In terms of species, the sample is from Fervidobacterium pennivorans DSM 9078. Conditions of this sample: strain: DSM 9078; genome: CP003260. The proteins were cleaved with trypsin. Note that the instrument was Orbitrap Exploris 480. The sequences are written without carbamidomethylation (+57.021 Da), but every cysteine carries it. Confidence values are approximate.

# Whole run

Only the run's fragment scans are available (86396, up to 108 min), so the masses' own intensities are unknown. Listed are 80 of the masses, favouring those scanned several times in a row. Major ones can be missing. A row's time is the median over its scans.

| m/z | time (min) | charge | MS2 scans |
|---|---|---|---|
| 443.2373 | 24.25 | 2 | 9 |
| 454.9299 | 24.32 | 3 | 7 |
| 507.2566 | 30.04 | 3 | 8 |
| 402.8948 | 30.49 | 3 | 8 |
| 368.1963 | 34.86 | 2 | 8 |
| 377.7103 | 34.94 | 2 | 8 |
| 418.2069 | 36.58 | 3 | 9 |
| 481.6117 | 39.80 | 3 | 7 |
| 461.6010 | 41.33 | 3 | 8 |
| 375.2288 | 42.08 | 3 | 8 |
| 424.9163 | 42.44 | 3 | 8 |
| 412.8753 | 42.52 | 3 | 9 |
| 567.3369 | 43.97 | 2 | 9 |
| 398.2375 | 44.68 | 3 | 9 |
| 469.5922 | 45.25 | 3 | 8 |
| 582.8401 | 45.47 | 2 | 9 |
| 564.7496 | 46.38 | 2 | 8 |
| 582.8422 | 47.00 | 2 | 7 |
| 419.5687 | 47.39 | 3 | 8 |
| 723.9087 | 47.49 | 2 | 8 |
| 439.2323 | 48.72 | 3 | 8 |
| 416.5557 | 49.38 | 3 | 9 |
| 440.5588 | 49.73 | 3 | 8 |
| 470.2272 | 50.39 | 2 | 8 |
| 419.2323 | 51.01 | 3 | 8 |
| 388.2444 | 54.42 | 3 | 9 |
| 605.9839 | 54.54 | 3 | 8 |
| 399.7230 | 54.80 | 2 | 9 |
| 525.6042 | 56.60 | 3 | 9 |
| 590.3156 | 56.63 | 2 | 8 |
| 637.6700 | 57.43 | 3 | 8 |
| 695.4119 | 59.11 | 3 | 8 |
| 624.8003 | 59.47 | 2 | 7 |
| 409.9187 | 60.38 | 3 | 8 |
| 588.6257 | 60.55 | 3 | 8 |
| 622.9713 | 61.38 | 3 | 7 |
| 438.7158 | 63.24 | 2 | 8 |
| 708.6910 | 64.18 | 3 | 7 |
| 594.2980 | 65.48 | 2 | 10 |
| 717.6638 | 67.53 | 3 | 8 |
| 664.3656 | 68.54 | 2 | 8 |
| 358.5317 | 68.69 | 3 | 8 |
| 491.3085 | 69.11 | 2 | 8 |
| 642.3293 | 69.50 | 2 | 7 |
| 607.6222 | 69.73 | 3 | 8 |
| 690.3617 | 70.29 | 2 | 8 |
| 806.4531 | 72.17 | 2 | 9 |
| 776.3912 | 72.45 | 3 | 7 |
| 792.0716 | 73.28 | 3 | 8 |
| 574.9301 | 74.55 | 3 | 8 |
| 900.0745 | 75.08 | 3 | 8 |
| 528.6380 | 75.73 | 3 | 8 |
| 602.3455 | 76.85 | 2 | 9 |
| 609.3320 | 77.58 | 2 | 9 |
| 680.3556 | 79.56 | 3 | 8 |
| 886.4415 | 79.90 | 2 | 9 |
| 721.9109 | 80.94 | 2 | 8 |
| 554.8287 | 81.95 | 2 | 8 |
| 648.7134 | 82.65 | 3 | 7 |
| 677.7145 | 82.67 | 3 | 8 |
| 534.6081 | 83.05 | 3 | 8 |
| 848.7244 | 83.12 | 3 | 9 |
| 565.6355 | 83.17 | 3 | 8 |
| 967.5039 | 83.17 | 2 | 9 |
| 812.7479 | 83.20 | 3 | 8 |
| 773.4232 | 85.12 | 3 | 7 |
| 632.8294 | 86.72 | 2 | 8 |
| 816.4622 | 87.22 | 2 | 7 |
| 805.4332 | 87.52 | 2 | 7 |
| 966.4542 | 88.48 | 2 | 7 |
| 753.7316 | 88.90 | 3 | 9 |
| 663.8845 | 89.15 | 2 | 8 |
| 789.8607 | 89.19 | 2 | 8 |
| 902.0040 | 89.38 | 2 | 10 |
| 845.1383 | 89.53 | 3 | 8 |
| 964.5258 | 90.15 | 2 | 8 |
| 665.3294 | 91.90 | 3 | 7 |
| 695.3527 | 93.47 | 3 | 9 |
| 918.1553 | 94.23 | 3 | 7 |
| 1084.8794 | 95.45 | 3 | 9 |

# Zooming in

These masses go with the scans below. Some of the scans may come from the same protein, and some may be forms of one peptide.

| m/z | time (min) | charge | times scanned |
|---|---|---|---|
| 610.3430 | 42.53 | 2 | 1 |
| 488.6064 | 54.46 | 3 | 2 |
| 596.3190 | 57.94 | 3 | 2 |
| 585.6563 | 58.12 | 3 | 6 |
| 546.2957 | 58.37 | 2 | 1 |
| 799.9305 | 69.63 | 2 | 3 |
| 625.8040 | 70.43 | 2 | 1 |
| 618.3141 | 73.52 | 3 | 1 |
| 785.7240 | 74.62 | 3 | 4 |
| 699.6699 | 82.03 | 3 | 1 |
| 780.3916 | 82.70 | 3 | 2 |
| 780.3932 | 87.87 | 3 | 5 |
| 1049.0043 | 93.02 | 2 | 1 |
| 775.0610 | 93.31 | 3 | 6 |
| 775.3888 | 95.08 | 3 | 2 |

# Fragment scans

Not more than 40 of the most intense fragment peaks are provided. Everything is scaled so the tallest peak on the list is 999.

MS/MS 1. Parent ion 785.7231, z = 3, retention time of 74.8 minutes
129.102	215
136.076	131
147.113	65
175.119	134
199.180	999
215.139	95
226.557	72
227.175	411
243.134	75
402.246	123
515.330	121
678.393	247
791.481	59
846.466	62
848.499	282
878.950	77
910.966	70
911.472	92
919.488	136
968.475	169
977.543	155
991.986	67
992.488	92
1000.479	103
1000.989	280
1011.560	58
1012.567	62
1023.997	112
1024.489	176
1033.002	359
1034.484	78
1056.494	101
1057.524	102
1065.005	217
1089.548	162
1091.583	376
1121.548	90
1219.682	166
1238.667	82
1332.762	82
Peak labels: imm. Y = 136.076, y(1) = 175.119, a(2) = 199.180, LE-CO internal = 215.139, b(2) = 227.175, LE internal = 243.134, y(3) = 402.246, y(4) = 515.330, y(5) = 678.393, y(6) = 791.481, y(7) = 848.499, y(16)-CH4SO^2 = 968.475, y(8) = 977.543, y(16)^2 = 1000.479, y(17)-CH4SO^2 = 1033.002, b(17)^2 = 1034.484, y(17)-NH3^2 = 1056.494, y(17)^2 = 1065.005, y(18)-CH4SO^2 = 1089.548, y(9) = 1091.583, y(18)^2 = 1121.548, y(10) = 1219.682, y(11) = 1332.762
Peptide call: ILEDEM[Oxidation]EM[Oxidation]LKNEGLYINIR
Reliability: secure
From: 8-amino-7-ketopelargonate synthase (Ferpe_1636, H9UDV1)

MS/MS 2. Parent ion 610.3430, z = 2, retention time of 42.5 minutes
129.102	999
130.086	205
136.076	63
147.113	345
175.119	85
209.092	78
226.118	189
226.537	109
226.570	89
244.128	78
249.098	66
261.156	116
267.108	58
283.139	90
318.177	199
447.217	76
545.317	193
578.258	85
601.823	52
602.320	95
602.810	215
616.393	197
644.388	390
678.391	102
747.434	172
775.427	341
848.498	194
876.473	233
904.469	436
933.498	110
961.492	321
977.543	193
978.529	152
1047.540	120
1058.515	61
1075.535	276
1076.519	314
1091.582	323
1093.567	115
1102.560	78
Compared with scan 1, this peptide measures about 1135.48 Da lighter. The peaks in common include scan 1's y(1), y(5), y(7), y(8) and y(9).
Peak labels: imm. Y = 136.076, y(1) = 175.119, b(2)-NH3 = 226.118, y(5) = 678.391, y(7) = 848.498, y(8) = 977.543, y(9) = 1091.582
Peptide call: KNEGLYINIR
Reliability: secure
From: 8-amino-7-ketopelargonate synthase (Ferpe_1636, H9UDV1)

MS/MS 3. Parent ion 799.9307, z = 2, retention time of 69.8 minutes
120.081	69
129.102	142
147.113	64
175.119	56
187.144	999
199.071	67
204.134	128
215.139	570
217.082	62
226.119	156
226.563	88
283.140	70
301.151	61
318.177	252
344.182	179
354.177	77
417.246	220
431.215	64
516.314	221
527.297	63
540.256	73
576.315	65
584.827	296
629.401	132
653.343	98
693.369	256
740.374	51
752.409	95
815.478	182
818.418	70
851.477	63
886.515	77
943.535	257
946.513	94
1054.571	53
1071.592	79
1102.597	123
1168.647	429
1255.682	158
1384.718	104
Peak labels: y(1)-H2O = 129.102, y(1) = 147.113, a(2) = 187.144, ES-H2O internal = 199.071, y(2) = 204.134, b(2) = 215.139, ES internal = 217.082, PQ internal = 226.119, PQG internal = 283.140, y(3)-NH3 = 301.151, y(3) = 318.177, b(3) = 344.182, PQGA internal = 354.177, y(4) = 417.246, b(4) = 431.215, y(5) = 516.314, PQGAW internal = 540.256, y(11)-NH3^2 = 576.315, y(11)^2 = 584.827, y(6) = 629.401, PQGAWI internal = 653.343, y(7) = 815.478, y(8) = 886.515, y(9) = 943.535, y(10)-NH3 = 1054.571, y(10) = 1071.592, y(11) = 1168.647, y(12) = 1255.682, y(13) = 1384.718
Peptide call: TLESPQGAWIVVNGK
Reliability: secure
From: 8-amino-7-ketopelargonate synthase (Ferpe_1636, H9UDV1)

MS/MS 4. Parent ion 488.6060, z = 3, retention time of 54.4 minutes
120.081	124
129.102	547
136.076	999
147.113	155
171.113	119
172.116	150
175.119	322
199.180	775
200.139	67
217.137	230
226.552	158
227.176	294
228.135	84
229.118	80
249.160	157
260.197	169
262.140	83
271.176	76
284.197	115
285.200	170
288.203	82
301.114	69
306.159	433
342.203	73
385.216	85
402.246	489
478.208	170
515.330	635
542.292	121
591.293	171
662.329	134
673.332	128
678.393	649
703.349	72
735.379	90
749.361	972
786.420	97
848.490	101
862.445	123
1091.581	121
Compared with scan 2, this peptide measures about 244.12 Da heavier. The peaks in common include that scan's y(1), y(5) and y(9).
Peak labels: imm. Y = 136.076, GL internal = 171.113, y(1) = 175.119, IN-CO internal = 200.139, a(2) = 217.137, IN internal = 228.135, y(2)-NH3 = 271.176, y(2) = 288.203, NEG internal = 301.114, y(3)-NH3 = 385.216, y(3) = 402.246, y(4) = 515.330, b(6) = 673.332, y(5) = 678.393, b(7) = 786.420, y(9) = 1091.581
Peptide call: MLKNEGLYINIR
Reliability: secure
From: 8-amino-7-ketopelargonate synthase (Ferpe_1636, H9UDV1)

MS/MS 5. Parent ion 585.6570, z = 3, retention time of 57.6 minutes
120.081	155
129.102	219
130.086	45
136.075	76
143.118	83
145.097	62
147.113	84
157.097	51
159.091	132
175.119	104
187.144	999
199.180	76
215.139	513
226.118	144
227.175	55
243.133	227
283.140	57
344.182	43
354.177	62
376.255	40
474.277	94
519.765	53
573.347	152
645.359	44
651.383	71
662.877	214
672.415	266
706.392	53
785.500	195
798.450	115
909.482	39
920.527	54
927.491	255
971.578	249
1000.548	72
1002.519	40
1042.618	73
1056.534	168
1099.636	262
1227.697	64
Against scan 3, this peptide measures about 156.10 Da heavier. The peaks in common include scan 3's b(2) and b(3). Moved by the same mass: scan 3's y(3) to 474.277 (y(4) here), y(4) to 573.347 (y(5) here), y(5) to 672.415 (y(6) here), y(6) to 785.500 (y(7) here), y(7) to 971.578 (y(8) here).
Peak labels: imm. W = 159.091, y(1) = 175.119, a(2) = 187.144, b(2) = 215.139, PQ internal = 226.118, LE internal = 243.133, PQG internal = 283.140, b(3) = 344.182, PQGA internal = 354.177, y(4) = 474.277, y(5) = 573.347, y(12)^2 = 662.877, y(6) = 672.415, y(13)^2 = 706.392, y(7) = 785.500, y(8) = 971.578, y(9) = 1042.618, y(10) = 1099.636, y(11) = 1227.697
Peptide call: TLESPQGAWIVVNGKR
Reliability: secure
From: 8-amino-7-ketopelargonate synthase (Ferpe_1636, H9UDV1)

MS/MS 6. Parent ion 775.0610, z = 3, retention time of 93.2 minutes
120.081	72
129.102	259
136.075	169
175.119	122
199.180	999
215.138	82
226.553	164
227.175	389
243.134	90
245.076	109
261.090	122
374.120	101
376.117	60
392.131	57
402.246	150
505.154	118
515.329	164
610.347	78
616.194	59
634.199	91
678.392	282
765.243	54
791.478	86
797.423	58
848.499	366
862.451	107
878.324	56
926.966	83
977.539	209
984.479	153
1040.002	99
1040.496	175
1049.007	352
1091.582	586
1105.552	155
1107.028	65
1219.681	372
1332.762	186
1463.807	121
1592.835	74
Against scan 1, this peptide measures about 31.99 Da lighter. Shared peaks include that scan's y(4), y(5), y(6), y(7), y(8), y(9), y(10) and y(11). Moved by the same mass, divided by the ion's charge: that scan's y(16)^2 to 984.479, y(17)^2 to 1049.007, y(18)^2 to 1105.552.
Peak labels: imm. Y = 136.075, y(1) = 175.119, a(2) = 199.180, LE-CO internal = 215.138, b(2) = 227.175, LE internal = 243.134, ED internal = 245.076, EM internal = 261.090, EDE internal = 374.120, DEM internal = 376.117, MEM internal = 392.131, y(3) = 402.246, y(4) = 515.329, y(10)^2 = 610.347, y(5) = 678.392, y(6) = 791.478, y(7) = 848.499, y(14)^2 = 862.451, y(15)^2 = 926.966, y(8) = 977.539, y(16)^2 = 984.479, y(17)-H2O^2 = 1040.002, y(17)-NH3^2 = 1040.496, y(17)^2 = 1049.007, y(9) = 1091.582, y(18)^2 = 1105.552, y(10) = 1219.681, y(11) = 1332.762, y(12) = 1463.807, y(13) = 1592.835
Peptide call: ILEDEMEMLKNEGLYINIR
Reliability: secure
From: 8-amino-7-ketopelargonate synthase (Ferpe_1636, H9UDV1)

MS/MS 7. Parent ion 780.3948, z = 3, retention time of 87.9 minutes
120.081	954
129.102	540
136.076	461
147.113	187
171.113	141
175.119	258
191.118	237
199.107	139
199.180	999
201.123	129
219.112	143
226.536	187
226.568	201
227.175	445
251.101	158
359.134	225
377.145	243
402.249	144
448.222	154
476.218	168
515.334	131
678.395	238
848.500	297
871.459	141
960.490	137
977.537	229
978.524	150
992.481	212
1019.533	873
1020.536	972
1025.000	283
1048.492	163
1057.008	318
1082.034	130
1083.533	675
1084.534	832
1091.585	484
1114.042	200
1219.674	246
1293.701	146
Against scan 1, this peptide measures about 15.98 Da lighter. The peaks in common include scan 1's y(1), y(3), y(4), y(5), y(7), y(8), y(9) and y(10). Shifted by that mass, divided by the ion's charge: scan 1's y(16)^2 to 992.481, y(17)^2 to 1057.008.
Peak labels: imm. Y = 136.076, y(1) = 175.119, a(2) = 199.180, b(2) = 227.175, y(3) = 402.249, y(4) = 515.334, y(5) = 678.395, y(7) = 848.500, y(8) = 977.537, y(16)^2 = 992.481, y(17)-CH4SO^2 = 1025.000, y(17)-NH3^2 = 1048.492, y(17)^2 = 1057.008, y(9) = 1091.585, y(10) = 1219.674
Peptide call: ILEDEM[Oxidation]EMLKNEGLYINIR
Reliability: uncertain
Runners-up: ILEDEMEM[Oxidation]LKNEGLYINIR, uncertain
From: 8-amino-7-ketopelargonate synthase (Ferpe_1636, H9UDV1)

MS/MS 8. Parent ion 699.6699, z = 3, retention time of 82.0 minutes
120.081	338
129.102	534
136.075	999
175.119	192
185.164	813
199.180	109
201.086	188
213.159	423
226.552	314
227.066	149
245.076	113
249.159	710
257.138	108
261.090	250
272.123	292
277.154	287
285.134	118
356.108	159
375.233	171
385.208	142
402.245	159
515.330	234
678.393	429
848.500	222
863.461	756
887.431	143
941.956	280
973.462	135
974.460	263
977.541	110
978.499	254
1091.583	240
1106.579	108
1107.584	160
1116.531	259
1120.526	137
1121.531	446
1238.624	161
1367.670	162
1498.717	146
Against scan 6, the neutral mass is about 226.17 Da lighter. Shared peaks include scan 6's y(1), y(3), y(4), y(5), y(7), y(8) and y(9).
Peak labels: imm. Y = 136.075, y(1) = 175.119, b(2)-H2O = 227.066, b(2) = 245.076, b(3)-H2O = 356.108, y(3) = 402.245, y(4) = 515.330, y(5) = 678.393, y(7) = 848.500, y(8) = 977.541, y(9) = 1091.583
Peptide call: EDEMEMLKNEGLYINIR
Reliability: secure
From: 8-amino-7-ketopelargonate synthase (Ferpe_1636, H9UDV1)

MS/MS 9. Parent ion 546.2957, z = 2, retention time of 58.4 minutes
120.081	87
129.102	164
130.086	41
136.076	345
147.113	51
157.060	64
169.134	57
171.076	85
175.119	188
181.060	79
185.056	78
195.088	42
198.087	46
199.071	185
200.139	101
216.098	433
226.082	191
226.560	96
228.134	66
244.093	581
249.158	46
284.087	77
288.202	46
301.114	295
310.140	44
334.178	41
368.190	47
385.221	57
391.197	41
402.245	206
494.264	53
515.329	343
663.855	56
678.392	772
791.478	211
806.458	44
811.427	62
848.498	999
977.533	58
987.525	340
Against scan 2, this peptide measures about 128.09 Da lighter. The peaks in common include that scan's y(1), y(5), y(7) and y(8).
Peak labels: imm. Y = 136.076, y(1) = 175.119, IN-CO internal = 200.139, a(2) = 216.098, b(2)-H2O = 226.082, IN internal = 228.134, b(2) = 244.093, b(3)-NH3 = 284.087, y(2) = 288.202, b(3) = 301.114, GLY internal = 334.178, y(3)-NH3 = 385.221, YIN internal = 391.197, y(3) = 402.245, y(4) = 515.329, y(5) = 678.392, y(6) = 791.478, y(7) = 848.498, y(8) = 977.533
Peptide call: NEGLYINIR
Reliability: secure
From: 8-amino-7-ketopelargonate synthase (Ferpe_1636, H9UDV1)

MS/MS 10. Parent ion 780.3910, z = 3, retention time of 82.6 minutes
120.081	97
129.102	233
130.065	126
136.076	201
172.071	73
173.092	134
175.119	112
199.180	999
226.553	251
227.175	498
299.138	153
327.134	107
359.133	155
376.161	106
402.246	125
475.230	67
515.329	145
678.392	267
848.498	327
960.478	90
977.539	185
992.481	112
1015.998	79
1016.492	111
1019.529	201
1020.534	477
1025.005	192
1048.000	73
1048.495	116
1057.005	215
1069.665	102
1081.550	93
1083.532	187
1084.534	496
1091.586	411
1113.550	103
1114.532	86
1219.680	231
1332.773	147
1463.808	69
Compared with scan 1, the neutral mass is about 16.00 Da lighter. Recurring here: scan 1's y(3), y(4), y(5), y(7), y(8), y(9), y(10) and y(11). Moved by the same mass, divided by the ion's charge: scan 1's y(16)^2 to 992.481, y(17)^2 to 1057.005, y(18)^2 to 1113.550.
Peak labels: imm. Y = 136.076, y(1) = 175.119, a(2) = 199.180, b(2) = 227.175, y(3) = 402.246, y(4) = 515.329, y(5) = 678.392, y(7) = 848.498, y(16)-CH4SO^2 = 960.478, y(8) = 977.539, y(16)^2 = 992.481, y(17)-CH4SO^2 = 1025.005, y(17)-H2O^2 = 1048.000, y(17)-NH3^2 = 1048.495, y(17)^2 = 1057.005, y(18)-CH4SO^2 = 1081.550, y(9) = 1091.586, y(18)^2 = 1113.550, y(10) = 1219.680, y(11) = 1332.773, y(12) = 1463.808
Peptide call: ILEDEM[Oxidation]EMLKNEGLYINIR
Reliability: probable
Runners-up: ILEDEMEM[Oxidation]LKNEGLYINIR, outside chance
From: 8-amino-7-ketopelargonate synthase (Ferpe_1636, H9UDV1)

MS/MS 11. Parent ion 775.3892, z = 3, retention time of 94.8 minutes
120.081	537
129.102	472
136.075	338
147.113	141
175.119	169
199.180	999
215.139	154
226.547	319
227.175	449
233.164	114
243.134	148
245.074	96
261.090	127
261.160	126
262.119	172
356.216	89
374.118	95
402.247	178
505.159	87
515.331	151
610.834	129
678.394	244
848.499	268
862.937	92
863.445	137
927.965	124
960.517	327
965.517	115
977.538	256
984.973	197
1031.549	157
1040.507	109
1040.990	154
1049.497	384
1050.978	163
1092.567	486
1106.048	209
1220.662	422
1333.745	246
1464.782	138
Compared with scan 6, this peptide measures about 0.98 Da heavier. The peaks in common include that scan's b(2), y(1), y(3), y(4), y(5), y(7) and y(8). Shifted by that mass, divided by the ion's charge: scan 6's y(9) to 1092.567, y(10) to 1220.662, y(10)^2 to 610.834, y(11) to 1333.745, y(12) to 1464.782.
Peak labels: imm. Y = 136.075, y(1) = 175.119, a(2) = 199.180, LE-CO internal = 215.139, b(2) = 227.175, LE internal = 243.134, ED internal = 245.074, EM internal = 261.090, b(3) = 356.216, EDE internal = 374.118, y(3) = 402.247, EDEM internal = 505.159, y(4) = 515.331, y(10)^2 = 610.834, y(5) = 678.394, y(7) = 848.499, y(14)^2 = 862.937, y(14)^2 13C = 863.445, y(8)-NH3 = 960.517, y(8) = 977.538, y(16)^2 = 984.973, y(17)-NH3^2 = 1040.990, y(17)^2 = 1049.497, y(9) = 1092.567, y(10) = 1220.662, y(11) = 1333.745, y(12) = 1464.782
Peptide call: ILEDEMEMLKN[Deamidated]EGLYINIR
Reliability: secure
From: 8-amino-7-ketopelargonate synthase (Ferpe_1636, H9UDV1)

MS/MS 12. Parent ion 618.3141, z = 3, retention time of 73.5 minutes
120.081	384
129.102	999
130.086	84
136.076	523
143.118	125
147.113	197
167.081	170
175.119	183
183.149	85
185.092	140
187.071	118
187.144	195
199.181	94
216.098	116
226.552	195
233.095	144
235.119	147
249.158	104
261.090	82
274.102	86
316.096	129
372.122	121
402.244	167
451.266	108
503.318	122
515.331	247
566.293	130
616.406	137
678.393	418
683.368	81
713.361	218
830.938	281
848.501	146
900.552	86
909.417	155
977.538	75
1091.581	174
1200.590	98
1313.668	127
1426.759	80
Relative to scan 8, the neutral mass is about 244.07 Da lighter. The peaks in common include scan 8's y(1), y(3), y(4), y(5), y(7), y(8) and y(9).
Peak labels: imm. Y = 136.076, y(1) = 175.119, a(2) = 233.095, b(2) = 261.090, b(3)-H2O = 372.122, y(3) = 402.244, y(4) = 515.331, y(5) = 678.393, y(7) = 848.501, y(8) = 977.538, y(9) = 1091.581
Peptide call: EMEMLKNEGLYINIR
Reliability: secure
From: 8-amino-7-ketopelargonate synthase (Ferpe_1636, H9UDV1)

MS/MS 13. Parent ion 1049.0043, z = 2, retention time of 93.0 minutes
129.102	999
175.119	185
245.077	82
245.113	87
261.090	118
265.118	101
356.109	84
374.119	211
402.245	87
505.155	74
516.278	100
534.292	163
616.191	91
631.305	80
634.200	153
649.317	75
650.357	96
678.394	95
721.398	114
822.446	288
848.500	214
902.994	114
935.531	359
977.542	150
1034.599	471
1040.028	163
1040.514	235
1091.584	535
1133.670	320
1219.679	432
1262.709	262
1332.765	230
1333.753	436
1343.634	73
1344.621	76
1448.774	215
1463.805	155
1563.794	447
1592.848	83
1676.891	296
Same neutral mass as scan 8, at another charge, but 11 min later. The peaks in common include scan 8's b(2), y(1), y(3), y(5), y(7), y(8) and y(9).
Peak labels: y(1) = 175.119, b(2) = 245.077, b(3)-H2O = 356.109, b(3) = 374.119, y(3) = 402.245, b(4) = 505.155, b(5)-H2O = 616.191, b(5) = 634.200, y(5) = 678.394, y(7) = 848.500, y(8) = 977.542, y(9) = 1091.584, y(10) = 1219.679, y(11) = 1332.765, y(12) = 1463.805, y(13) = 1592.848
Peptide call: EDEMEMLKNEGLYINIR
Reliability: secure
From: 8-amino-7-ketopelargonate synthase (Ferpe_1636, H9UDV1)

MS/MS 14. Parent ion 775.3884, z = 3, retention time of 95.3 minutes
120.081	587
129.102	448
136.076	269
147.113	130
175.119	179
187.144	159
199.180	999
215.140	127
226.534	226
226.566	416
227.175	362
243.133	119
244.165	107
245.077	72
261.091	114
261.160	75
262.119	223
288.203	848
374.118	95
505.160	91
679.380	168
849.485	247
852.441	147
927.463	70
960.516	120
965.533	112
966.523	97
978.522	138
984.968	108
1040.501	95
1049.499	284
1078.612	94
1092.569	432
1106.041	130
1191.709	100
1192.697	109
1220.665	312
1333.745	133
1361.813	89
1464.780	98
Same precursor as scan 11. A modification may sit on another residue here, which would move the fragments between the two sites. Shared peaks include that scan's b(2), y(1), y(9), y(10), y(11), y(12), y(16)^2 and y(17)^2.
Peak labels: imm. Y = 136.076, y(1) = 175.119, a(2) = 199.180, LE-CO internal = 215.140, b(2) = 227.175, LE internal = 243.133, ED internal = 245.077, EM internal = 261.091, y(2) = 288.203, EDE internal = 374.118, EDEM internal = 505.160, y(5) = 679.380, y(7) = 849.485, y(15)^2 = 927.463, y(8)-H2O = 960.516, y(8) = 978.522, y(16)^2 = 984.968, y(17)-H2O^2 = 1040.501, y(17)^2 = 1049.499, y(9) = 1092.569, y(18)^2 = 1106.041, y(10) = 1220.665, y(11) = 1333.745, y(12) = 1464.780
Peptide call: ILEDEMEMLKNEGLYIN[Deamidated]IR
Reliability: secure
From: 8-amino-7-ketopelargonate synthase (Ferpe_1636, H9UDV1)

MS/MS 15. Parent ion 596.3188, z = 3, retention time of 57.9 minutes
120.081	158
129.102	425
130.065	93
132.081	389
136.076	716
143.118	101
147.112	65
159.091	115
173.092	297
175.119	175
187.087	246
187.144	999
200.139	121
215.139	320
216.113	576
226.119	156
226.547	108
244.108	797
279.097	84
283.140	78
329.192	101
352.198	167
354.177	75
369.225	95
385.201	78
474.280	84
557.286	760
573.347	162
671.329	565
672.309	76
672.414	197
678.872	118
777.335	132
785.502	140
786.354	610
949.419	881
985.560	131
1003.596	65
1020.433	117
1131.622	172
Compared with scan 5, the neutral mass is about 31.99 Da heavier. The peaks in common include that scan's b(2), y(1), y(4), y(5), y(6) and y(7). Moved by the same mass, divided by the ion's charge: scan 5's y(10) to 1131.622, y(12)^2 to 678.872.
Peak labels: imm. W = 159.091, y(1) = 175.119, a(2) = 187.144, b(2) = 215.139, PQG internal = 283.140, PQGA internal = 354.177, y(4) = 474.280, y(5) = 573.347, y(6) = 672.414, y(12)^2 = 678.872, y(7) = 785.502, y(10) = 1131.622
Peptide call: TLESPQGAW[Dioxidation]IVVNGKR
Reliability: probable
From: 8-amino-7-ketopelargonate synthase (Ferpe_1636, H9UDV1)

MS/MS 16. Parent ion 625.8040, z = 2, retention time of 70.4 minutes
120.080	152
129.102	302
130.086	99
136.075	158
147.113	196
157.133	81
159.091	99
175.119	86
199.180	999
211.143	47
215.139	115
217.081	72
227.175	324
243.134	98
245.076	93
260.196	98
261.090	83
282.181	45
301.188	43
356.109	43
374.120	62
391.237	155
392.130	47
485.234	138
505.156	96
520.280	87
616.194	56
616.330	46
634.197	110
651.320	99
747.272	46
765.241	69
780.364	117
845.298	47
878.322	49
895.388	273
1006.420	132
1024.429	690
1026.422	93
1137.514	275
Relative to scan 6, this peptide measures about 1072.57 Da lighter. Shared peaks include scan 6's b(2). Shifted by that mass: scan 6's y(10) to 147.113 (y(1) here), y(11) to 260.196 (y(2) here), y(12) to 391.237 (y(3) here), y(13) to 520.280 (y(4) here).
Peak labels: y(1)-H2O = 129.102, y(1)-NH3 = 130.086, y(1) = 147.113, a(2) = 199.180, LE-CO internal = 215.139, ED-CO internal = 217.081, b(2) = 227.175, LE internal = 243.134, ED internal = 245.076, y(2) = 260.196, EM internal = 261.090, EDE-H2O internal = 356.109, EDE internal = 374.120, y(3) = 391.237, MEM internal = 392.130, EDEM internal = 505.156, y(4) = 520.280, y(5) = 651.320, y(6) = 780.364, y(7) = 895.388, y(8)-H2O = 1006.420, y(8) = 1024.429, y(9) = 1137.514
Peptide call: ILEDEMEMLK
Reliability: secure
From: 8-amino-7-ketopelargonate synthase (Ferpe_1636, H9UDV1)

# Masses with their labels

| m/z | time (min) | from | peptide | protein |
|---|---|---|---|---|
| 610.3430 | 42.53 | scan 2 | KNEGLYINIR | 8-amino-7-ketopelargonate synthase (H9UDV1) |
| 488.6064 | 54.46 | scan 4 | MLKNEGLYINIR | 8-amino-7-ketopelargonate synthase (H9UDV1) |
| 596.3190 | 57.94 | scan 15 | TLESPQGAW[Dioxidation]IVVNGKR | 8-amino-7-ketopelargonate synthase (H9UDV1) |
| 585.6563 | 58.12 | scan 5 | TLESPQGAWIVVNGKR | 8-amino-7-ketopelargonate synthase (H9UDV1) |
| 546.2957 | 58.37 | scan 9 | NEGLYINIR | 8-amino-7-ketopelargonate synthase (H9UDV1) |
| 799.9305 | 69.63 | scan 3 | TLESPQGAWIVVNGK | 8-amino-7-ketopelargonate synthase (H9UDV1) |
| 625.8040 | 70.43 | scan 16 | ILEDEMEMLK | 8-amino-7-ketopelargonate synthase (H9UDV1) |
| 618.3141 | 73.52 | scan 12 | EMEMLKNEGLYINIR | 8-amino-7-ketopelargonate synthase (H9UDV1) |
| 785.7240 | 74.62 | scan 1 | ILEDEM[Oxidation]EM[Oxidation]LKNEGLYINIR | 8-amino-7-ketopelargonate synthase (H9UDV1) |
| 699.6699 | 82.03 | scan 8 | EDEMEMLKNEGLYINIR | 8-amino-7-ketopelargonate synthase (H9UDV1) |
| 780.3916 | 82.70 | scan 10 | ILEDEM[Oxidation]EMLKNEGLYINIR (site uncertain) | 8-amino-7-ketopelargonate synthase (H9UDV1) |
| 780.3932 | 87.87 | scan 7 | ILEDEM[Oxidation]EMLKNEGLYINIR (site uncertain) | 8-amino-7-ketopelargonate synthase (H9UDV1) |
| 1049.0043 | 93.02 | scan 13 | EDEMEMLKNEGLYINIR | 8-amino-7-ketopelargonate synthase (H9UDV1) |
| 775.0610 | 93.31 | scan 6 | ILEDEMEMLKNEGLYINIR | 8-amino-7-ketopelargonate synthase (H9UDV1) |
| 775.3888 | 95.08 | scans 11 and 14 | ILEDEMEMLKN[Deamidated]EGLYINIR | 8-amino-7-ketopelargonate synthase (H9UDV1) |

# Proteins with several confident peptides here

- Scans 1, 2, 3, 4, 5, 6, 7, 8, 9, 10, 11, 12, 13, 14, 15 and 16: 9 peptides of 8-amino-7-ketopelargonate synthase (Ferpe_1636, H9UDV1). These scans cover residues 6-40 of its 395 residues.